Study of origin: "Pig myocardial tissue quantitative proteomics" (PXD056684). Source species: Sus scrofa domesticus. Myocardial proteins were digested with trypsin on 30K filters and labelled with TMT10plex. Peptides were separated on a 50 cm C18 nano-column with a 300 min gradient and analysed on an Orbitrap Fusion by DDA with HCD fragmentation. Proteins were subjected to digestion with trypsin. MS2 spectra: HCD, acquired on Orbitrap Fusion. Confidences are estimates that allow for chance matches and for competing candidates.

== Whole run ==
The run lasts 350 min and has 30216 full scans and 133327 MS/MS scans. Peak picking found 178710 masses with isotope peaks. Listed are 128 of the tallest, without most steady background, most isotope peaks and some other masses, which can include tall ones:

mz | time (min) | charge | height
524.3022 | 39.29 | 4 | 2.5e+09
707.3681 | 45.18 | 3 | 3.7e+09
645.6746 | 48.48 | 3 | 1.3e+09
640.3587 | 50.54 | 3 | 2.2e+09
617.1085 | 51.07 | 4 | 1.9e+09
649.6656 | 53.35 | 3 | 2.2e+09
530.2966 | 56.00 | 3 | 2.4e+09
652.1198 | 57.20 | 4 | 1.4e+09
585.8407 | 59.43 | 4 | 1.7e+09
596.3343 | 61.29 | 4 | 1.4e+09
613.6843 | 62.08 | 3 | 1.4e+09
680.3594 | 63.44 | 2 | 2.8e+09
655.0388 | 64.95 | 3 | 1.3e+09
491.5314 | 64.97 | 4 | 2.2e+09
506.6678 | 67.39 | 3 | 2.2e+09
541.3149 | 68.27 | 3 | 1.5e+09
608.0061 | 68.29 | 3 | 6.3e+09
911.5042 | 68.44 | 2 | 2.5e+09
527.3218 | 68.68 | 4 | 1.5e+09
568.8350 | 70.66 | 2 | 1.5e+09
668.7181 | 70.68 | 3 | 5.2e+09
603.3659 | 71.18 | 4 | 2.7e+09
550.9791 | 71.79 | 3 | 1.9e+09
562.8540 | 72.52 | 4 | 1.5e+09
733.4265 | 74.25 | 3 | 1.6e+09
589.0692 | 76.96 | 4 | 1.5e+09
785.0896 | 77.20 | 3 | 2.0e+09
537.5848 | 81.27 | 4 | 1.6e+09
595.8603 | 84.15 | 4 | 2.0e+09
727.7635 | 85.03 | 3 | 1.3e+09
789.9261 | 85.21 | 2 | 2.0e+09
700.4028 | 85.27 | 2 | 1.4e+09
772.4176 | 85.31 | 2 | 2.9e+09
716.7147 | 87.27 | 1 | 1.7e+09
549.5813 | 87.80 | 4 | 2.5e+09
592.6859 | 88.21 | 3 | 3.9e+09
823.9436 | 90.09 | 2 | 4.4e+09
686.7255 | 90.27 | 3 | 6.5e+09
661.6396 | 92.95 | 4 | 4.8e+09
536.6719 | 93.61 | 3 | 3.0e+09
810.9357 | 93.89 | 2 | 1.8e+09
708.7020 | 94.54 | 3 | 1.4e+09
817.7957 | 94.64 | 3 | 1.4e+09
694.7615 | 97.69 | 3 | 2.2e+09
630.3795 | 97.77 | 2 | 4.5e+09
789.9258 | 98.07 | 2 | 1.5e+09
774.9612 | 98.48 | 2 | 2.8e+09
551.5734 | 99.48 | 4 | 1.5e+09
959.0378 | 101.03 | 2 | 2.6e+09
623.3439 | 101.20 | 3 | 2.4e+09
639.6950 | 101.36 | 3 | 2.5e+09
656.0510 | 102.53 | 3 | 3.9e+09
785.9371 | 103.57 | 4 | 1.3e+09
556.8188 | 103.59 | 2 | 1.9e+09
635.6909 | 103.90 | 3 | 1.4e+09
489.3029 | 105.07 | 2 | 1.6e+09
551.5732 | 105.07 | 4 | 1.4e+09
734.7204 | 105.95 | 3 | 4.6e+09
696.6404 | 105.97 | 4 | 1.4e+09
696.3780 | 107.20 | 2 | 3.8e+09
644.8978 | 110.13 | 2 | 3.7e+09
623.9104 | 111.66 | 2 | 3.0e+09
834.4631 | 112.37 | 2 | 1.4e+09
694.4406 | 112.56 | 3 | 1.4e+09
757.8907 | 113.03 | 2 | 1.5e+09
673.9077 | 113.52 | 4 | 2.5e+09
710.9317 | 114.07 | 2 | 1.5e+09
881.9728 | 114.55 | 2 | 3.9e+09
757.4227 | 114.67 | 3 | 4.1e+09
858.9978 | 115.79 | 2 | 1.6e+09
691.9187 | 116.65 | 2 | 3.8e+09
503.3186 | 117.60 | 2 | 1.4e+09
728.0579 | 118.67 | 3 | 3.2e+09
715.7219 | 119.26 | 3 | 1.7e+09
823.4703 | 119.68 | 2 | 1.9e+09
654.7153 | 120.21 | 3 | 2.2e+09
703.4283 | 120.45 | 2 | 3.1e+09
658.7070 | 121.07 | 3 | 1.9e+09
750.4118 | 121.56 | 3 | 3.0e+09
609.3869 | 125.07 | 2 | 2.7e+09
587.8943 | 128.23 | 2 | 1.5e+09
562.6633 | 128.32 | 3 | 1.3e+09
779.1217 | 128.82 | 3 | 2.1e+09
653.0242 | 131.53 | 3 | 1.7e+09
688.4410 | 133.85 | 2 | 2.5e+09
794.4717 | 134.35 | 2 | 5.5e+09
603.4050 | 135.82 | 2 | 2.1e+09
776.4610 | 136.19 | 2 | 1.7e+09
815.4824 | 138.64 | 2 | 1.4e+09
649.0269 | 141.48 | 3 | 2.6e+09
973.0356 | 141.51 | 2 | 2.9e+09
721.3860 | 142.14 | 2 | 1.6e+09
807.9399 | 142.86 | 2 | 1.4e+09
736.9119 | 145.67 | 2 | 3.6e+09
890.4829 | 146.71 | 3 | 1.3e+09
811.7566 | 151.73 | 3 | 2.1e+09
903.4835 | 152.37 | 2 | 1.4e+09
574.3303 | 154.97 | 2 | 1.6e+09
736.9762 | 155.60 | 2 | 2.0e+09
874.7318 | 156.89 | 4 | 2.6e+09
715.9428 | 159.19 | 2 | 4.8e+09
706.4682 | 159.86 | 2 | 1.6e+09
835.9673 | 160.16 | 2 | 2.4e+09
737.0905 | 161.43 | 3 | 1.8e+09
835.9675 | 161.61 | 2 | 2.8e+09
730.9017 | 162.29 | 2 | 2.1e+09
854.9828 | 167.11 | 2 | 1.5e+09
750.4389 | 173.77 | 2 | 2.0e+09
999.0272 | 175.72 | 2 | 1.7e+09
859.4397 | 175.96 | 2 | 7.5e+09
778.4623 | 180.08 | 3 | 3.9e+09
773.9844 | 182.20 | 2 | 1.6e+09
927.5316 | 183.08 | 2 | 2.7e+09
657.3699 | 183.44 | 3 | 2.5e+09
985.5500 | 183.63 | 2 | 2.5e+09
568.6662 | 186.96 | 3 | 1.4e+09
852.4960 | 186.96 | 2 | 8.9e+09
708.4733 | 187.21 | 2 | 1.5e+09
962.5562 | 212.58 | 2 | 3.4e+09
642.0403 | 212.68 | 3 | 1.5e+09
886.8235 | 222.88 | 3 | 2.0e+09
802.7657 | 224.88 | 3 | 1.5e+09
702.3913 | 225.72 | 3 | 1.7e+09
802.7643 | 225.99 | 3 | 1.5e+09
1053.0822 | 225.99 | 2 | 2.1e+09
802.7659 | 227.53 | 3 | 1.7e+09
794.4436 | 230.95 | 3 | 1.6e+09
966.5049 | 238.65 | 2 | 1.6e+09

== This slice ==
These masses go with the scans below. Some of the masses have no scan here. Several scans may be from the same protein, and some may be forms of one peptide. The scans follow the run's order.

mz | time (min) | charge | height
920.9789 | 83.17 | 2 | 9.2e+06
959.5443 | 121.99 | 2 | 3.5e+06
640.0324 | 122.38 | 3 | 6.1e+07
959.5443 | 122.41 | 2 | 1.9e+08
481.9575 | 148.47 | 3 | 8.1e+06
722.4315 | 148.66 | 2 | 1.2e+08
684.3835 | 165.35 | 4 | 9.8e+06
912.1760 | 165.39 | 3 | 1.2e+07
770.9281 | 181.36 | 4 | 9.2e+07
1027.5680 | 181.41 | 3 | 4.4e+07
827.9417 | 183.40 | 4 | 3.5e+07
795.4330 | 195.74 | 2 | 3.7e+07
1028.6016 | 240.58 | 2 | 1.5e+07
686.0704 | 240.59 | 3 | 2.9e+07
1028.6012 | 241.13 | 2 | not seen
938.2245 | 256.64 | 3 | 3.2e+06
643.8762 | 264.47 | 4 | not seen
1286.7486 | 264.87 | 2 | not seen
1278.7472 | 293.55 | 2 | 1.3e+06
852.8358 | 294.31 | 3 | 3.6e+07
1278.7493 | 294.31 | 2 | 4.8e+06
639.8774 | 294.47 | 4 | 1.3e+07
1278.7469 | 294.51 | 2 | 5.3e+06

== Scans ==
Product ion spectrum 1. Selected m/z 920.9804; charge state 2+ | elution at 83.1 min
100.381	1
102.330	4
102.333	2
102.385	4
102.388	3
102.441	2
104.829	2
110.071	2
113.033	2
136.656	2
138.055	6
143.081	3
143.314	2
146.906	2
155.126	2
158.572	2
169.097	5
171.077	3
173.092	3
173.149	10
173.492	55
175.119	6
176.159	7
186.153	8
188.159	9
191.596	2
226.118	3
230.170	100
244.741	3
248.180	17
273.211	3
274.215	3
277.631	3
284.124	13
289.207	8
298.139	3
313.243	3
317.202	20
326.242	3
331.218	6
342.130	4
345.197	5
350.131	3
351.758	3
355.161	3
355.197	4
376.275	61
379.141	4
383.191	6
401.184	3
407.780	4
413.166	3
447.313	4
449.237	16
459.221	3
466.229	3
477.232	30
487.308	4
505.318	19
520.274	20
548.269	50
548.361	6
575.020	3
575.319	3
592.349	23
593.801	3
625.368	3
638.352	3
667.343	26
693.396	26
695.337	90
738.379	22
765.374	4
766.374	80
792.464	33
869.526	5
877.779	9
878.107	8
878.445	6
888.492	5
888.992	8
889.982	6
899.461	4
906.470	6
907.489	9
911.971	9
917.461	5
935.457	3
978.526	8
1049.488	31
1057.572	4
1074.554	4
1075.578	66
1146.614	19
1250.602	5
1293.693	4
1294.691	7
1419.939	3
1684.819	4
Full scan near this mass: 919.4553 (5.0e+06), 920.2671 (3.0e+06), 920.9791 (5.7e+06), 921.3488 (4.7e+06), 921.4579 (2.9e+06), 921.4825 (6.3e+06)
Assigned peaks:
376.28,y1
505.32,y2
592.35,y3
693.40,y4
792.46,y5
907.49,y6
978.53,y7
1075.58,y8
1146.61,y9
1293.69,y10
317.20,b1
477.23,b2
548.27,b3
695.34,b4
766.37,b5
1049.49,b8
487.31,y2-H2O
575.32,y3-NH3
1057.57,y8-H2O
459.22,b2-H2O
289.21,a1
449.24,a2
520.27,a3
667.34,a4
738.38,a5
911.97,prec-H2O 2+
169.10,internal AP
284.12,internal PAD
355.16,internal APAD
379.14,internal C[+57.0215]AF
383.19,internal PADV
230.17,intact tag
Best match: [+229.1629]-SC[+57.0215]AFAPADVTSEK[+229.1629], 0.99

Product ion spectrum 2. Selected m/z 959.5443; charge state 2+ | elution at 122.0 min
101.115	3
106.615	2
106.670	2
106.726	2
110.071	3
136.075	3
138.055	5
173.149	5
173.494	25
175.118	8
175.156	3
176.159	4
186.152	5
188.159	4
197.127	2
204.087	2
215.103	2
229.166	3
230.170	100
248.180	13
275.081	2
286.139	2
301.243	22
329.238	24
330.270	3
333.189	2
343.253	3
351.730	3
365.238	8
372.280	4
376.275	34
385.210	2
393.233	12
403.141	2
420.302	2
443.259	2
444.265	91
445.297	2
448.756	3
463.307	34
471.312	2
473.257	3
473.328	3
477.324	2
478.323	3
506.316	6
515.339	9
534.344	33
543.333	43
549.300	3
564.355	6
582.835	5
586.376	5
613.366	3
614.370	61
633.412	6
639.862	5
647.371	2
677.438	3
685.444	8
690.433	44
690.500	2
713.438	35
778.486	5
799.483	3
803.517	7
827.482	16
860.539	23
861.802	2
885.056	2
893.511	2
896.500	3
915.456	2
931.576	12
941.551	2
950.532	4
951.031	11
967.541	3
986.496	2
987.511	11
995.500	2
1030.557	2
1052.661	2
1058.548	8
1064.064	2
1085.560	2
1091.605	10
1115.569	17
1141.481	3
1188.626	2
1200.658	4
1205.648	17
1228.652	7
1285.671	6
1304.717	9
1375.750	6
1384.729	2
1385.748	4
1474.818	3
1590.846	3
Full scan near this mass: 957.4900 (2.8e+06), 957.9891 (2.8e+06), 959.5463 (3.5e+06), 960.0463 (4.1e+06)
Assigned peaks:
376.28,y1
463.31,y2
534.34,y3
633.41,y4
690.43,y5
803.52,y6
860.54,y7
931.58,y8
1091.61,y9
1205.65,y10
1304.72,y11
1375.75,y12
1474.82,y13
329.24,b1
444.27,b2
543.33,b3
614.37,b4
713.44,b5
827.48,b6
987.51,b7
1058.55,b8
1115.57,b9
1228.65,b10
1285.67,b11
445.30,y2-H2O
1188.63,y10-NH3
301.24,a1
515.34,a3
586.38,a4
685.44,a5
799.48,a6
1030.56,a8
1200.66,a10
950.53,prec-H2O 2+
951.03,prec-NH3 2+
215.10,internal DV
275.08,internal NC[+57.0215]
286.14,internal DVA
385.21,internal DVAV
403.14,internal NC[+57.0215]AG
230.17,intact tag
Best match: [+229.1629]-VDVAVNC[+57.0215]AGIGVASK[+229.1629], 0.99

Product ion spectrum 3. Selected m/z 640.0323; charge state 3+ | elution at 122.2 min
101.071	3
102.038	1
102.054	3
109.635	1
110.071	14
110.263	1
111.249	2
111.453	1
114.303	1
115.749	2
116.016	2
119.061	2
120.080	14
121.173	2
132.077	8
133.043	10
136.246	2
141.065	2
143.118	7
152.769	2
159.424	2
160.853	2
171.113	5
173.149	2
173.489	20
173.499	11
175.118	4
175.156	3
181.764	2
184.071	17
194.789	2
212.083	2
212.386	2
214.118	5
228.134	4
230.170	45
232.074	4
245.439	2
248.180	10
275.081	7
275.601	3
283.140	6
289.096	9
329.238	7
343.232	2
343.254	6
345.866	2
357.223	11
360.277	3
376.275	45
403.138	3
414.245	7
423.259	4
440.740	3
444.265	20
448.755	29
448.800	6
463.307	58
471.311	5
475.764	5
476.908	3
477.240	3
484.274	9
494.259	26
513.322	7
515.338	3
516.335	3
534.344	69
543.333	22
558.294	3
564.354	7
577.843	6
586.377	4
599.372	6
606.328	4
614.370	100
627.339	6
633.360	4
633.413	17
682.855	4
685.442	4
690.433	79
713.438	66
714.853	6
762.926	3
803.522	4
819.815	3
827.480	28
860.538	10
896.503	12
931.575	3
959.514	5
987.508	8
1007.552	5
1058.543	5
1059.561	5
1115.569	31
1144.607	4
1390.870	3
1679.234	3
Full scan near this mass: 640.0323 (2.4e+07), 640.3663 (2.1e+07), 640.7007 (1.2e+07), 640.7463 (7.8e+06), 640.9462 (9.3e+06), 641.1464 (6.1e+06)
The same neutral mass as scan 2, in a different charge state and at about the same time. Recurring here: that scan's y1, y2, y3, y4, y5, y6, y7 and y8.
Assigned peaks:
376.28,y1
463.31,y2
534.34,y3
633.41,y4
690.43,y5
803.52,y6
860.54,y7
931.58,y8
329.24,b1
444.27,b2
543.33,b3
614.37,b4
713.44,b5
827.48,b6
987.51,b7
1058.54,b8
1115.57,b9
516.34,y3-H2O
515.34,a3
586.38,a4
685.44,a5
959.51,a7
143.12,internal VA-CO
171.11,internal VA
214.12,internal VN
228.13,internal GIG
232.07,internal C[+57.0215]A
275.08,internal NC[+57.0215]
289.10,internal C[+57.0215]AG
403.14,internal NC[+57.0215]AG
133.04,imm C(cam)
230.17,intact tag
Best match: [+229.1629]-VDVAVNC[+57.0215]AGIGVASK[+229.1629], 0.99

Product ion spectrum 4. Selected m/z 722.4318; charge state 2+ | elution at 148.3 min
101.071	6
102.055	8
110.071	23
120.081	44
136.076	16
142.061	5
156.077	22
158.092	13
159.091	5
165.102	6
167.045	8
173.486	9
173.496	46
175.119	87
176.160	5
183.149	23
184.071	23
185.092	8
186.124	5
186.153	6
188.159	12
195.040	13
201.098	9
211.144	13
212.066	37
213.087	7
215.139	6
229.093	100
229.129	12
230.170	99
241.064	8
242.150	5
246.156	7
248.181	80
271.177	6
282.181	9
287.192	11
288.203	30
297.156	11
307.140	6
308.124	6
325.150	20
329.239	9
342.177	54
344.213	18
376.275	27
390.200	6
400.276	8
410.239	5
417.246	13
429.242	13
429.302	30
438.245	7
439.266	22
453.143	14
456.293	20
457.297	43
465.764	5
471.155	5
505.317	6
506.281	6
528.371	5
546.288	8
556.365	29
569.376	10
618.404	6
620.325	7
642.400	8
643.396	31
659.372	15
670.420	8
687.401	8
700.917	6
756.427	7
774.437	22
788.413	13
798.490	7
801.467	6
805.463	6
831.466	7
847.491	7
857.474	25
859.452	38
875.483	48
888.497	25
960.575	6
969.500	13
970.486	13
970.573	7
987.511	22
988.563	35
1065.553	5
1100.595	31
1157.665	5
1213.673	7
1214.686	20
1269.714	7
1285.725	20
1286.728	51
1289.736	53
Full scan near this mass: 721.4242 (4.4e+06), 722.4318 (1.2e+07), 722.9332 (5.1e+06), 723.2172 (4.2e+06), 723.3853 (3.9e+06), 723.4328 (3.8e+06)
Assigned peaks:
175.12,y1
246.16,y2
456.29,y4
569.38,y5
670.42,y6
801.47,y7
888.50,y8
1157.67,y11
287.19,b1
344.21,b2
457.30,b3
556.37,b4
643.40,b5
774.44,b6
875.48,b7
988.56,b8
158.09,y1-NH3
229.13,y2-NH3
439.27,y4-NH3
756.43,b6-H2O
857.47,b7-H2O
429.30,a3
528.37,a4
847.49,a7
960.58,a8
282.18,internal PIA
230.17,intact tag
Best match: [+229.1629]-GGIVSMTLPIAR, 0.99

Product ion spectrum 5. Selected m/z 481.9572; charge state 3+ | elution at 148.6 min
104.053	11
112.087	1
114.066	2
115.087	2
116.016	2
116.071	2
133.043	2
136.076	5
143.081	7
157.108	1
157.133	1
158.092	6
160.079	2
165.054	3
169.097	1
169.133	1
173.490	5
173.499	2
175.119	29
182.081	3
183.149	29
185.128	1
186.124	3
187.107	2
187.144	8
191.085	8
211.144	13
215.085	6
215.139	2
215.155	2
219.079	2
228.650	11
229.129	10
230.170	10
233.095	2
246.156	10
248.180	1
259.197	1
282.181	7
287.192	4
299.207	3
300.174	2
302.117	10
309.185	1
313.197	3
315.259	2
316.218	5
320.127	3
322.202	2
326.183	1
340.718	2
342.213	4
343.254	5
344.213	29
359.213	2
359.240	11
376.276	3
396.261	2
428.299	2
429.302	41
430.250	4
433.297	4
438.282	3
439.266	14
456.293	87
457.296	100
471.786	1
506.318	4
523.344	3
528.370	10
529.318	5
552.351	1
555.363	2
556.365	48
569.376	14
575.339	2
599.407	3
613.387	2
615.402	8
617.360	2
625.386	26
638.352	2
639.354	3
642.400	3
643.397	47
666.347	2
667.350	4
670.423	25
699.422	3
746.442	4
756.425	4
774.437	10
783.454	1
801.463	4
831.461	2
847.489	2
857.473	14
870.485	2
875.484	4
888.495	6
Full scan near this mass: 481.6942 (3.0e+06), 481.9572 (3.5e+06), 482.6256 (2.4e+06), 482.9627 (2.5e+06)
The same neutral mass as scan 4, in a different charge state and at about the same time. The peaks in common include that scan's b7, y1, y2, y4, y5, y6, y7 and y8.
Assigned peaks:
175.12,y1
246.16,y2
359.24,y3
456.29,y4
228.65,y4 2+
569.38,y5
670.42,y6
801.46,y7
888.50,y8
287.19,b1
344.21,b2
457.30,b3
556.37,b4
643.40,b5
774.44,b6
875.48,b7
157.11,y1-H2O
158.09,y1-NH3
229.13,y2-NH3
342.21,y3-NH3
438.28,y4-H2O
439.27,y4-NH3
552.35,y5-NH3
783.45,y7-H2O
870.49,y8-H2O
625.39,b5-H2O
756.43,b6-H2O
857.47,b7-H2O
259.20,a1
316.22,a2
429.30,a3
528.37,a4
615.40,a5
746.44,a6
847.49,a7
157.13,internal IA-CO
169.10,internal VS-H2O
183.15,internal LP-CO
185.13,internal IA
187.11,internal VS
187.14,internal TL-CO
191.09,internal SM-CO
211.14,internal LP
215.09,internal MT-H2O
215.14,internal TL
219.08,internal SM
233.10,internal MT
282.18,internal PIA
302.12,internal SMT-H2O
320.13,internal SMT
104.05,imm M
112.09,imm R-NH3
230.17,intact tag
Best match: [+229.1629]-GGIVSMTLPIAR, 0.99

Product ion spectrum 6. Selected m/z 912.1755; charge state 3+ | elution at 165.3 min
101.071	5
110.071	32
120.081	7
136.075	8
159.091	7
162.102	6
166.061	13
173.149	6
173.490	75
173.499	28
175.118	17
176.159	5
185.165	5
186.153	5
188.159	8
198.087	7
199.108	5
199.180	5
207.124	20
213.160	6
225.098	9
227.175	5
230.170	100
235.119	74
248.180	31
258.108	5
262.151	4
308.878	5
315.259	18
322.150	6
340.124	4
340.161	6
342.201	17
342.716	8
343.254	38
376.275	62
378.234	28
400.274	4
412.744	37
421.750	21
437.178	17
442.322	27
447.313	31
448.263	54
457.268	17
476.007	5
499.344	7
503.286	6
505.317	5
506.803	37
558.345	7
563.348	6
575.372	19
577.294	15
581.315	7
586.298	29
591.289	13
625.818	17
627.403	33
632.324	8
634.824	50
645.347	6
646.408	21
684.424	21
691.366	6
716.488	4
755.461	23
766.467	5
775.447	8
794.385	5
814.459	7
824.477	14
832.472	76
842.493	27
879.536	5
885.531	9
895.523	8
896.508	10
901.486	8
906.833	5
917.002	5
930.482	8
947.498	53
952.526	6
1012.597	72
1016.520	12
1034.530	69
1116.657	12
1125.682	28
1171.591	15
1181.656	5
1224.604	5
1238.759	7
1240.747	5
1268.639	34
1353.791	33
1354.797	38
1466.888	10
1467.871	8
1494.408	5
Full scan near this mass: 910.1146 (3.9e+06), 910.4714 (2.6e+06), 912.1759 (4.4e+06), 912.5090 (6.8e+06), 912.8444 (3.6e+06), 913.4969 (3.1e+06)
Assigned peaks:
376.28,y1
447.31,y2
575.37,y3
646.41,y4
775.45,y5
832.47,y6
947.50,y7
1034.53,y8
1171.59,y9
586.30,y9 2+
1268.64,y10
634.82,y10 2+
691.37,y11 2+
343.25,b1
442.32,b2
499.34,b3
627.40,b4
684.42,b5
755.46,b6
842.49,b7
1012.60,b9
1125.68,b10
1238.76,b11
1353.79,b12
1466.89,b13
558.35,y3-NH3
814.46,y6-H2O
1016.52,y8-H2O
577.29,y9-H2O 2+
625.82,y10-H2O 2+
824.48,b7-H2O
895.52,b8-H2O
896.51,b8-NH3
315.26,a1
185.17,internal VL-CO
199.18,internal LL-CO
207.12,internal PH-CO
213.16,internal VL
225.10,internal HS
227.18,internal LL
235.12,internal PH
258.11,internal GEA
322.15,internal PHS
340.12,internal HSD
342.20,internal LLD
437.18,internal PHSD
101.07,imm Q
110.07,imm H
230.17,intact tag
1354.80,b12 M+1
Best match: [+229.1629]-LVGQGASAVLLDLPHSDGEAQAK[+229.1629], 0.99

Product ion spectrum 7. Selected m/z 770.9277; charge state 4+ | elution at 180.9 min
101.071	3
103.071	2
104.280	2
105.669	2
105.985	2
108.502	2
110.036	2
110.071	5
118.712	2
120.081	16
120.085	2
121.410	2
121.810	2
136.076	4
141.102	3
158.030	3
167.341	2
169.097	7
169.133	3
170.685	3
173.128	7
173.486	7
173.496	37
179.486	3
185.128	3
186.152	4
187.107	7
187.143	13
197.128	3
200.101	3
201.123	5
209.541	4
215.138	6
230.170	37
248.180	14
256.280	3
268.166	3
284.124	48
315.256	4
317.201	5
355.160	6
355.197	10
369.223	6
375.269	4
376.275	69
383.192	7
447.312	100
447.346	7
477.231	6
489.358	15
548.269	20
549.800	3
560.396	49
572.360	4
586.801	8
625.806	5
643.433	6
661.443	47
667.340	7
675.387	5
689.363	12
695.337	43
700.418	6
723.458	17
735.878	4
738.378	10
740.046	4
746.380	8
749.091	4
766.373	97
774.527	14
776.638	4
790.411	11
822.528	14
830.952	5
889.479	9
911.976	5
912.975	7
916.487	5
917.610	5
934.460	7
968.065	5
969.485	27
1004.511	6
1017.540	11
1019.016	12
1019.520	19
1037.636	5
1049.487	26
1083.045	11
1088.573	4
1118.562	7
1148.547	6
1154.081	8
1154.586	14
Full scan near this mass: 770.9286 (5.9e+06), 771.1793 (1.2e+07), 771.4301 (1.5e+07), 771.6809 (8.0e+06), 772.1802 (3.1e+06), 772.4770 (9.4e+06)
Against scan 1, the neutral mass is about 1239.74 Da heavier. The peaks in common include that scan's b1, b2, b3, b4, b5, b8 and y1.
Assigned peaks:
376.28,y1
447.31,y2
560.40,y3
661.44,y4
774.53,y5
572.36,y9 2+
317.20,b1
477.23,b2
548.27,b3
695.34,b4
766.37,b5
934.46,b7
1049.49,b8
1148.55,b9
911.98,b13 2+
969.49,b14 2+
1019.02,b15 2+
1083.05,b16 2+
1118.56,b17 2+
1154.08,b18 2+
643.43,y4-H2O
667.34,a4
738.38,a5
141.10,internal AP-CO
169.10,internal AP
173.13,internal VT-CO
185.13,internal AL
187.14,internal LT-CO
197.13,internal LT-H2O
200.10,internal QA
201.12,internal VT
215.14,internal LT
284.12,internal PAD
355.16,internal APAD
383.19,internal PADV
675.39,internal TSEK[+229.1629]
689.36,internal SEK[+229.1629]D
700.42,internal K[+229.1629]DVQ
101.07,imm Q
120.08,imm F
230.17,intact tag
1019.52,b15 2+ M+1
1154.59,b18 2+ M+1
Best match: [+229.1629]-SC[+57.0215]AFAPADVTSEK[+229.1629]DVQAALTLAK[+229.1629], 0.99

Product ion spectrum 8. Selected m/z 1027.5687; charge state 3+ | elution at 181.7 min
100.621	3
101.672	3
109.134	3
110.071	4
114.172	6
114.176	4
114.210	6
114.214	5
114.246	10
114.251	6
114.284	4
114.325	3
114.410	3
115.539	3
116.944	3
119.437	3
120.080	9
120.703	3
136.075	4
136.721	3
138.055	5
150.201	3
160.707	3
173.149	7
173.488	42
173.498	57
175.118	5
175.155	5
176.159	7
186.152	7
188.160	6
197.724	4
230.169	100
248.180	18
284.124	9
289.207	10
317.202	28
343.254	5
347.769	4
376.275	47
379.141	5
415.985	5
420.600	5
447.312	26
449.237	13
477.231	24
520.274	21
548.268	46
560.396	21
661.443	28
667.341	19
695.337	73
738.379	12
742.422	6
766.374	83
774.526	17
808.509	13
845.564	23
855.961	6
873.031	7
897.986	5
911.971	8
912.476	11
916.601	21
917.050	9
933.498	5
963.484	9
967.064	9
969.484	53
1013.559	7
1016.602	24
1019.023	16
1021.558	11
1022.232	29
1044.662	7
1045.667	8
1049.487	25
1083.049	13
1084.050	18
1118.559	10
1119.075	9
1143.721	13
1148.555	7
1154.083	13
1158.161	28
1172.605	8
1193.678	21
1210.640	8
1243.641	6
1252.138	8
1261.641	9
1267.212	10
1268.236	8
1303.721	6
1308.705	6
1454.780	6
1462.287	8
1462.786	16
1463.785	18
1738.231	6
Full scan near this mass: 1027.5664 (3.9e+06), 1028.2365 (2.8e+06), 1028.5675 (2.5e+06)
The same neutral mass as scan 7, in a different charge state. The peaks in common include that scan's b16 2+, b17 2+, b18 2+, y1, y2, y3, y4 and y5.
Assigned peaks:
376.28,y1
447.31,y2
560.40,y3
661.44,y4
774.53,y5
845.56,y6
916.60,y7
1044.66,y8
1143.72,y9
808.51,y11 2+
873.03,y12 2+
967.06,y14 2+
1016.60,y15 2+
1158.16,y18 2+
1193.68,y19 2+
1267.21,y20 2+
317.20,b1
477.23,b2
548.27,b3
695.34,b4
766.37,b5
1049.49,b8
1148.56,b9
911.97,b13 2+
969.48,b14 2+
1019.02,b15 2+
1083.05,b16 2+
1118.56,b17 2+
1154.08,b18 2+
1252.14,b20-H2O 2+
289.21,a1
449.24,a2
520.27,a3
667.34,a4
738.38,a5
1021.56,prec-H2O 3+
284.12,internal PAD
379.14,internal C[+57.0215]AF
120.08,imm F
230.17,intact tag
912.48,b13 2+ M+1
1045.67,y8 M+1
Best match: [+229.1629]-SC[+57.0215]AFAPADVTSEK[+229.1629]DVQAALTLAK[+229.1629], 0.99

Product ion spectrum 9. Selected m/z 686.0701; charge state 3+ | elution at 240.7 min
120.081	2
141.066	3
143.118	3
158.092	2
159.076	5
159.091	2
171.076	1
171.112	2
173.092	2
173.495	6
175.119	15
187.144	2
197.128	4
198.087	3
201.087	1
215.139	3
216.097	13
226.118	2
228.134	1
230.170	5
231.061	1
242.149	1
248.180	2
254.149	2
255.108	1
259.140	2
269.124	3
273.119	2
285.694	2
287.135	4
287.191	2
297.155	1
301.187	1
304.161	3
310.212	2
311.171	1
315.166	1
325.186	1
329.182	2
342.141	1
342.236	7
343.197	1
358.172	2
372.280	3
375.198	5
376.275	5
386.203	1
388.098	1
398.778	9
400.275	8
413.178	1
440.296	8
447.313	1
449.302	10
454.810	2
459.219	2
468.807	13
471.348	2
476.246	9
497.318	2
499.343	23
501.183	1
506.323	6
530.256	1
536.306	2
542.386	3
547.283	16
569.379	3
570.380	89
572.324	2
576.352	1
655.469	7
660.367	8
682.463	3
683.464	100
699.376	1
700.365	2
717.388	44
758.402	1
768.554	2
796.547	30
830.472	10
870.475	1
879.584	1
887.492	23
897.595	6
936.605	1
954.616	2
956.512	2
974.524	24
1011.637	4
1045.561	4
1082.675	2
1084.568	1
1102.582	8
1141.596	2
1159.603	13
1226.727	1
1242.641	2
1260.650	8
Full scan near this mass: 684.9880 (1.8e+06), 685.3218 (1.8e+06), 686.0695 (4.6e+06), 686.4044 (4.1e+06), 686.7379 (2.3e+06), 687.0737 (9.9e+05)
Assigned peaks:
175.12,y1
304.16,y2
375.20,y3
476.25,y4
547.28,y5
660.37,y6
717.39,y7
830.47,y8
887.49,y9
974.52,y10
1045.56,y11
1102.58,y12
1159.60,y13
1260.65,y14
287.19,b1
400.28,b2
499.34,b3
570.38,b4
683.46,b5
796.55,b6
897.60,b7
954.62,b8
1011.64,b9
1082.68,b10
1226.73,b12
158.09,y1-NH3
287.14,y2-NH3
358.17,y3-NH3
459.22,y4-NH3
530.26,y5-NH3
699.38,y7-H2O
700.37,y7-NH3
870.48,y9-NH3
956.51,y10-H2O
1084.57,y12-H2O
1141.60,y13-H2O
1242.64,y14-H2O
879.58,b7-H2O
936.61,b8-H2O
372.28,a2
471.35,a3
542.39,a4
655.47,a5
768.55,a6
141.07,internal TG-H2O
143.12,internal VA-CO
159.08,internal TG
171.11,internal VA
173.09,internal AT
187.14,internal IT-CO
197.13,internal IT-H2O
198.09,internal TGG-H2O
201.09,internal AE
215.14,internal IT
216.10,internal TGG
228.13,internal GLG
242.15,internal GLA
273.12,internal GGAS
315.17,internal SGLG
329.18,internal ITGG
343.20,internal GLAT
230.17,intact tag
Best match: [+229.1629]-GLVAIITGGASGLGLATAER, 0.99

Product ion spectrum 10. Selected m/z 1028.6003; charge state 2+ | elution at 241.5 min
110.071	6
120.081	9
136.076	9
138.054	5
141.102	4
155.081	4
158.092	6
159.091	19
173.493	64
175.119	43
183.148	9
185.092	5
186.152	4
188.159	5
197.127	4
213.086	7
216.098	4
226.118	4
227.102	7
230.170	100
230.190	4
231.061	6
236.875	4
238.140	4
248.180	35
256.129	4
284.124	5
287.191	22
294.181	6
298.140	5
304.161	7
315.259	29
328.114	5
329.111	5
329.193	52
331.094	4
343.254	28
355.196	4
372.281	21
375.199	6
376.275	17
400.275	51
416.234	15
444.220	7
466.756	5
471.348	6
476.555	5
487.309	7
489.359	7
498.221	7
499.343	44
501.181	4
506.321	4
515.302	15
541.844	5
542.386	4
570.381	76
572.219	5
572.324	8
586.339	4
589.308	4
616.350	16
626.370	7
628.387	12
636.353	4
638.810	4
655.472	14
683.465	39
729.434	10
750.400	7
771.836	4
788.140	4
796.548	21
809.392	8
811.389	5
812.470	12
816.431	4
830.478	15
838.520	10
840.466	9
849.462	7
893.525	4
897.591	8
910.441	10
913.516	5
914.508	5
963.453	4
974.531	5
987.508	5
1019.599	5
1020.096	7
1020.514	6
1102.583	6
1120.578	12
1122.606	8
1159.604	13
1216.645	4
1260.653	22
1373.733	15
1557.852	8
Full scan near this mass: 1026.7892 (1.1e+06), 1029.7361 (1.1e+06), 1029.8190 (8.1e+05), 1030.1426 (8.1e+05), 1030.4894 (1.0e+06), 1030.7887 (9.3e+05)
The same neutral mass as scan 9, in a different charge state. The peaks in common include scan 9's y1, y2, y3, y8, y10, y12, y13 and y14.
Assigned peaks:
175.12,y1
304.16,y2
375.20,y3
830.48,y8
974.53,y10
1102.58,y12
1159.60,y13
1260.65,y14
1373.73,y15
1557.85,y17
287.19,b1
400.28,b2
499.34,b3
570.38,b4
683.47,b5
796.55,b6
897.59,b7
158.09,y1-NH3
372.28,a2
471.35,a3
542.39,a4
655.47,a5
1019.60,prec-H2O 2+
1020.10,prec-NH3 2+
216.10,internal TGG
230.17,intact tag
Best match: [+229.1629]-GLVAIITGGASGLGLATAER, 0.99

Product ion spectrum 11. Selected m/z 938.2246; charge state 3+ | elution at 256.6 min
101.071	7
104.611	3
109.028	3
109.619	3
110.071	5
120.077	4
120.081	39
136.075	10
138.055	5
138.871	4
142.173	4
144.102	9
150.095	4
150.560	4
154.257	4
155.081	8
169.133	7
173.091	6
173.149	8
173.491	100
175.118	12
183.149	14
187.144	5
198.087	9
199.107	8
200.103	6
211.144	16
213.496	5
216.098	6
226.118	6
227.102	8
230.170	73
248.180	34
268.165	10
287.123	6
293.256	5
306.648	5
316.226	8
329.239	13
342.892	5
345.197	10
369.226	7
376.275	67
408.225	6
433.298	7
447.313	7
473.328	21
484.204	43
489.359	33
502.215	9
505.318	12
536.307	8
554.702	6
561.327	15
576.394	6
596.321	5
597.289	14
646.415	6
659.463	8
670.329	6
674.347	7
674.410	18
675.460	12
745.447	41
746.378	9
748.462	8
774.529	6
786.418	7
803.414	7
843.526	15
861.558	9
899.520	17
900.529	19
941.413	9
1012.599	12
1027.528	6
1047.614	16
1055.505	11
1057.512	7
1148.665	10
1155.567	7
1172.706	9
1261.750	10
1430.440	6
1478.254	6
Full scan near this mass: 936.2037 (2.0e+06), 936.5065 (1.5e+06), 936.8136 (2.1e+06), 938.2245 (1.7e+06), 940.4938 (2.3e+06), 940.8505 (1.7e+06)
Assigned peaks:
175.12,y1
316.23,y3 2+
843.53,y5
900.53,y14 2+
329.24,b1
561.33,b3
674.41,b4
745.45,b5
899.52,b7
1012.60,b8
646.42,a4
120.08,imm F
230.17,intact tag
Best match: [+229.1629]-VMTIAPGLFGTPLLNTLPDK[+229.1629]VR selected as M+1, 0.90

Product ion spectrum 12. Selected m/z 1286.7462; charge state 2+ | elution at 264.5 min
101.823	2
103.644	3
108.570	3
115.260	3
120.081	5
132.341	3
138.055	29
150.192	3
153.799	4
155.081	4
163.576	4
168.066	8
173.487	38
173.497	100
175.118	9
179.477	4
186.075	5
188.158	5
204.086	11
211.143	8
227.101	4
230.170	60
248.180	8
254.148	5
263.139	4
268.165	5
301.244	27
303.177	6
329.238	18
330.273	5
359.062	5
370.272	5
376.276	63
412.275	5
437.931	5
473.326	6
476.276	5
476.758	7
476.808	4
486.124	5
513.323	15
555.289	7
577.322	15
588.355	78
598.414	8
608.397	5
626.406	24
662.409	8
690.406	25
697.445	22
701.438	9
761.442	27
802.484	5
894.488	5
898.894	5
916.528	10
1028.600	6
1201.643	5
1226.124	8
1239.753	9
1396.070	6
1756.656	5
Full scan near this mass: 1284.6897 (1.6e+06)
Assigned peaks:
376.28,y1
588.36,y3
701.44,y4
802.48,y5
916.53,y6
1239.75,y9
329.24,b1
476.28,b2
577.32,b3
690.41,b4
761.44,b5
1028.60,b8
412.28,b2-CH4SO
513.32,b3-CH4SO
626.41,b4-CH4SO
697.45,b5-CH4SO
301.24,a1
662.41,a4
268.17,internal PGL
120.08,imm F
230.17,intact tag
Best match: [+229.1629]-VM[+15.9949]TIAPGLFGTPLLNTLPDK[+229.1629], 0.99

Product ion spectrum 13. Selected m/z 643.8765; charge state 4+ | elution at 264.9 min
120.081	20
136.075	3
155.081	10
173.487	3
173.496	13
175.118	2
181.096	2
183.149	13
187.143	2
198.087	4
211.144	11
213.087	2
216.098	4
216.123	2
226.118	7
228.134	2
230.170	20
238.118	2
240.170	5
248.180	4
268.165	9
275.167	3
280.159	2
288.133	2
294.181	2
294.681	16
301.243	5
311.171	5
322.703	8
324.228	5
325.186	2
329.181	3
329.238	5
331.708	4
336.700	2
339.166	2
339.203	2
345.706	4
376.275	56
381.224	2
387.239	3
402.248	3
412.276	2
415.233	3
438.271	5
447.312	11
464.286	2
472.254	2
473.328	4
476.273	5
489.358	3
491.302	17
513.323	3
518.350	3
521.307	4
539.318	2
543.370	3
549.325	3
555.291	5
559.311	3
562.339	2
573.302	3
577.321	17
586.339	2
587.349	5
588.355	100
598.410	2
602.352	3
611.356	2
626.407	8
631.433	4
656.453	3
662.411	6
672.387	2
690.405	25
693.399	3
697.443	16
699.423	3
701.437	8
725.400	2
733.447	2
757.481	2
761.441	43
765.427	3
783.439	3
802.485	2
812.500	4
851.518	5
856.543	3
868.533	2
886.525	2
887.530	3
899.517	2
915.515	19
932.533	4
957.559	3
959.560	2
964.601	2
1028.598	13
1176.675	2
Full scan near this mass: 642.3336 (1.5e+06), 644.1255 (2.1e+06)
Same neutral mass as scan 12, in a different charge state and at about the same time. Shared peaks include that scan's b3, b4, b5, b8, y1, y3, y4 and y5.
Assigned peaks:
376.28,y1
491.30,y2
588.36,y3
294.68,y3 2+
701.44,y4
802.49,y5
329.24,b1
476.27,b2
577.32,b3
690.41,b4
761.44,b5
915.52,b7
1028.60,b8
412.28,b2-CH4SO
513.32,b3-CH4SO
559.31,b3-H2O
626.41,b4-CH4SO
672.39,b4-H2O
697.44,b5-CH4SO
851.52,b7-CH4SO
964.60,b8-CH4SO
301.24,a1
549.33,a3
662.41,a4
733.45,a5
155.08,internal PG
183.15,internal PL-CO
198.09,internal NT-H2O
211.14,internal PL
213.09,internal PD
216.10,internal NT
226.12,internal APG
228.13,internal LN
268.17,internal PGL
311.17,internal LNT-H2O
324.23,internal PLL
329.18,internal LNT
339.20,internal IAPG
415.23,internal PGLF
438.27,internal PLLN
472.25,internal PGLFG
539.32,internal PLLNT
573.30,internal PGLFGT
120.08,imm F
230.17,intact tag
Best match: [+229.1629]-VM[+15.9949]TIAPGLFGTPLLNTLPDK[+229.1629], 0.99

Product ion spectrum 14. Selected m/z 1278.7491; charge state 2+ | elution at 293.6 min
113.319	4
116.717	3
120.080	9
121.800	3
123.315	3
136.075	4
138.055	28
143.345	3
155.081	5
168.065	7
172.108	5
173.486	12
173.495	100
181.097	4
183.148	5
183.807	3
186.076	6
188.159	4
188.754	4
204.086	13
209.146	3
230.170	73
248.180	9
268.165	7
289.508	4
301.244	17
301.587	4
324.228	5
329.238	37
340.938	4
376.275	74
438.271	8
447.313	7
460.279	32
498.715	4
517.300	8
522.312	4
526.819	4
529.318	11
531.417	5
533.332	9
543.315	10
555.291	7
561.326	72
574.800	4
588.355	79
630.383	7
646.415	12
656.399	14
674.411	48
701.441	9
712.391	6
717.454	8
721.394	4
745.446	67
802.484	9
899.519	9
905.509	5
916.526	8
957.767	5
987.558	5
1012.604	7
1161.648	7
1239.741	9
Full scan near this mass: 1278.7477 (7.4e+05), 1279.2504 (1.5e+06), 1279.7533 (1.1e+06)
Against scan 13, the neutral mass is about 15.99 Da lighter. The peaks in common include scan 13's b1, y1, y3, y4 and y5. Shifted by that mass: scan 13's b2 to 460.28, b3 to 561.33, b4 to 674.41, b5 to 745.45, b7 to 899.52.
Assigned peaks:
376.28,y1
588.36,y3
701.44,y4
802.48,y5
916.53,y6
1239.74,y9
329.24,b1
460.28,b2
561.33,b3
674.41,b4
745.45,b5
899.52,b7
1012.60,b8
543.32,b3-H2O
656.40,b4-H2O
301.24,a1
533.33,a3
646.42,a4
717.45,a5
155.08,internal PG
268.17,internal PGL
324.23,internal PLL
438.27,internal PLLN
120.08,imm F
230.17,intact tag
Best match: [+229.1629]-VMTIAPGLFGTPLLNTLPDK[+229.1629], 0.99

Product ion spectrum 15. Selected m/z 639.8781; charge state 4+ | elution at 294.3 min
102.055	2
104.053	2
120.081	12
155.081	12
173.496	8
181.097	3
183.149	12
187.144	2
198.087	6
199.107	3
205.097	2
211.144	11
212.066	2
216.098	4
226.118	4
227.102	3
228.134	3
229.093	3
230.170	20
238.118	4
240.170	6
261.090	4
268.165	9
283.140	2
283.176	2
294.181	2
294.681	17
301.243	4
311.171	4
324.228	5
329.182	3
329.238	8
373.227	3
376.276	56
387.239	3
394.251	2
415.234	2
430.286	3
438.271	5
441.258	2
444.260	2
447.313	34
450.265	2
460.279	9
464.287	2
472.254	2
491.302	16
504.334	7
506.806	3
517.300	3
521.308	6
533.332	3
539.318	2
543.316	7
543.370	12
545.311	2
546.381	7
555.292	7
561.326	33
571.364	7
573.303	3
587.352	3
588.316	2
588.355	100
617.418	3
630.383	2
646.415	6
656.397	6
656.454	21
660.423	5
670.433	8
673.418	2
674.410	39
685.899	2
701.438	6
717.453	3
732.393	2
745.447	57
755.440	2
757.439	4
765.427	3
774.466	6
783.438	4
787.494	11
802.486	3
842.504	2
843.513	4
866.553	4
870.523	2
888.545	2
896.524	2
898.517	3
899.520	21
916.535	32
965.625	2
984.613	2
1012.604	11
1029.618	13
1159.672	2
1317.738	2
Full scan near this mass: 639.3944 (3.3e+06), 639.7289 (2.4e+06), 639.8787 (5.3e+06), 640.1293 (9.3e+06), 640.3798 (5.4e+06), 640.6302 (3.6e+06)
Same neutral mass as scan 14, at another charge. Shared peaks include scan 14's b5, b7, b8, y1, y3, y4, y5 and y6.
Assigned peaks:
376.28,y1
491.30,y2
588.36,y3
294.68,y3 2+
701.44,y4
802.49,y5
916.54,y6
1029.62,y7
329.24,b1
460.28,b2
561.33,b3
674.41,b4
745.45,b5
842.50,b6
899.52,b7
1012.60,b8
1159.67,b9
1317.74,b11
898.52,y6-H2O
543.32,b3-H2O
656.40,b4-H2O
301.24,a1
533.33,a3
646.42,a4
717.45,a5
984.61,a8
155.08,internal PG
181.10,internal TP-H2O
183.15,internal PL-CO
198.09,internal NT-H2O
199.11,internal TP
205.10,internal FG
211.14,internal PL
216.10,internal NT
226.12,internal APG
228.13,internal LN
268.17,internal PGL
311.17,internal LNT-H2O
324.23,internal PLL
329.18,internal LNT
415.23,internal PGLF
438.27,internal PLLN
472.25,internal PGLFG
539.32,internal PLLNT
573.30,internal PGLFGT
104.05,imm M
120.08,imm F
230.17,intact tag
Best match: [+229.1629]-VMTIAPGLFGTPLLNTLPDK[+229.1629], 0.99

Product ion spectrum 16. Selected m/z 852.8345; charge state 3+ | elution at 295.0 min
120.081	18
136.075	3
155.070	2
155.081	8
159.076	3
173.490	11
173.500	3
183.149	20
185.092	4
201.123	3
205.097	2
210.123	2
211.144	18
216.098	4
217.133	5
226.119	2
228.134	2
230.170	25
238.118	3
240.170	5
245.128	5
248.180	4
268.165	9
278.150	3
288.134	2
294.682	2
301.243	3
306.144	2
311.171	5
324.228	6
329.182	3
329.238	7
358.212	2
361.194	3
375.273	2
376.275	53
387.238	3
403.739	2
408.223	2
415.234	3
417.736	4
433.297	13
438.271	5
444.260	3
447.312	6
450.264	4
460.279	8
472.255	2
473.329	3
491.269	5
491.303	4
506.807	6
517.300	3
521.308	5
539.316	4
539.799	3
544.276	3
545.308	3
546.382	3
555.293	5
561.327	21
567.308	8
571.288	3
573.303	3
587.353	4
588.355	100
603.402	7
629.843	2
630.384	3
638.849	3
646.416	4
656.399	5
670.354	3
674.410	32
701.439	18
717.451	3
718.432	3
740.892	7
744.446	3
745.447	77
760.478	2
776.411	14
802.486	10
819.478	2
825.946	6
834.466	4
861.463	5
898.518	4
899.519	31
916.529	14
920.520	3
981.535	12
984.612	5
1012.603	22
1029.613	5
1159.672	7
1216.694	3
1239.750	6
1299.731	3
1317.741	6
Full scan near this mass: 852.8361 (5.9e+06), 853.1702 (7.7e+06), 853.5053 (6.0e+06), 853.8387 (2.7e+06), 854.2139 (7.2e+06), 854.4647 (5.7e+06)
Same neutral mass as scan 15, at another charge. Shared peaks include scan 15's y1, y2, y3, y3 2+, y4, y5, y6 and y7.
Assigned peaks:
376.28,y1
491.30,y2
588.36,y3
294.68,y3 2+
701.44,y4
802.49,y5
916.53,y6
1029.61,y7
1239.75,y9
329.24,b1
460.28,b2
561.33,b3
674.41,b4
745.45,b5
899.52,b7
1012.60,b8
1159.67,b9
1216.69,b10
1317.74,b11
898.52,y6-H2O
656.40,b4-H2O
1299.73,b11-H2O
301.24,a1
646.42,a4
717.45,a5
984.61,a8
155.08,internal PG
159.08,internal GT
183.15,internal PL-CO
205.10,internal FG
211.14,internal PL
216.10,internal NT
226.12,internal APG
228.13,internal LN
268.17,internal PGL
288.13,internal FGT-H2O
306.14,internal FGT
311.17,internal LNT-H2O
324.23,internal PLL
329.18,internal LNT
415.23,internal PGLF
438.27,internal PLLN
472.26,internal PGLFG
539.32,internal PLLNT
573.30,internal PGLFGT
120.08,imm F
230.17,intact tag
Best match: [+229.1629]-VMTIAPGLFGTPLLNTLPDK[+229.1629], 0.99

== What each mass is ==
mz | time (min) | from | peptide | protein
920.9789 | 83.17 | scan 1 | [+229.1629]-SC[+57.0215]AFAPADVTSEK[+229.1629] | HSD17B10
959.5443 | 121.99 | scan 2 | [+229.1629]-VDVAVNC[+57.0215]AGIGVASK[+229.1629] | HSD17B10
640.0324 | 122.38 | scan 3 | [+229.1629]-VDVAVNC[+57.0215]AGIGVASK[+229.1629] | HSD17B10
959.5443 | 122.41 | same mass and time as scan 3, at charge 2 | [+229.1629]-VDVAVNC[+57.0215]AGIGVASK[+229.1629] | HSD17B10
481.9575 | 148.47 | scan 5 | [+229.1629]-GGIVSMTLPIAR | HSD17B10
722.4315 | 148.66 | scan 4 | [+229.1629]-GGIVSMTLPIAR | HSD17B10
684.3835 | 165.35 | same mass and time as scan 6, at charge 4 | [+229.1629]-LVGQGASAVLLDLPHSDGEAQAK[+229.1629] | HSD17B10
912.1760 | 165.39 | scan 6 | [+229.1629]-LVGQGASAVLLDLPHSDGEAQAK[+229.1629] | HSD17B10
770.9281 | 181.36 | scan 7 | [+229.1629]-SC[+57.0215]AFAPADVTSEK[+229.1629]DVQAALTLAK[+229.1629] | HSD17B10
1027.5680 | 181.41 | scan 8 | [+229.1629]-SC[+57.0215]AFAPADVTSEK[+229.1629]DVQAALTLAK[+229.1629] | HSD17B10
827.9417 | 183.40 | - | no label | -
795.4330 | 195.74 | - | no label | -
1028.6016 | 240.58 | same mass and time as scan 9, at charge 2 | [+229.1629]-GLVAIITGGASGLGLATAER | HSD17B10
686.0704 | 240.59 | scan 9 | [+229.1629]-GLVAIITGGASGLGLATAER | HSD17B10
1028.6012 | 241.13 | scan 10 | [+229.1629]-GLVAIITGGASGLGLATAER | HSD17B10
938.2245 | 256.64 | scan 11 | [+229.1629]-VMTIAPGLFGTPLLNTLPDK[+229.1629]VR selected as M+1 | HSD17B10
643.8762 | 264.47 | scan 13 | [+229.1629]-VM[+15.9949]TIAPGLFGTPLLNTLPDK[+229.1629] | HSD17B10
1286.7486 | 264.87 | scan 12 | [+229.1629]-VM[+15.9949]TIAPGLFGTPLLNTLPDK[+229.1629] | HSD17B10
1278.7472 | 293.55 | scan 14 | [+229.1629]-VMTIAPGLFGTPLLNTLPDK[+229.1629] | HSD17B10
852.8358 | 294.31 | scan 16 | [+229.1629]-VMTIAPGLFGTPLLNTLPDK[+229.1629] | HSD17B10
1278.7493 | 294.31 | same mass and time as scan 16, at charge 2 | [+229.1629]-VMTIAPGLFGTPLLNTLPDK[+229.1629] | HSD17B10
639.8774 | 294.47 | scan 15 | [+229.1629]-VMTIAPGLFGTPLLNTLPDK[+229.1629] | HSD17B10
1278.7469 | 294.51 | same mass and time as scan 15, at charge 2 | [+229.1629]-VMTIAPGLFGTPLLNTLPDK[+229.1629] | HSD17B10

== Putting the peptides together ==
- Scans 1, 2, 3, 4, 5, 6, 7, 8, 9, 10, 11, 12, 13, 14, 15 and 16: 8 peptides of 3-hydroxyacyl-CoA dehydrogenase type-2 (HSD17B10, A0A8D1WB63). These scans cover residues 42-84, 89-111, 117-131, 205-216 and 225-246 of its 293 residues.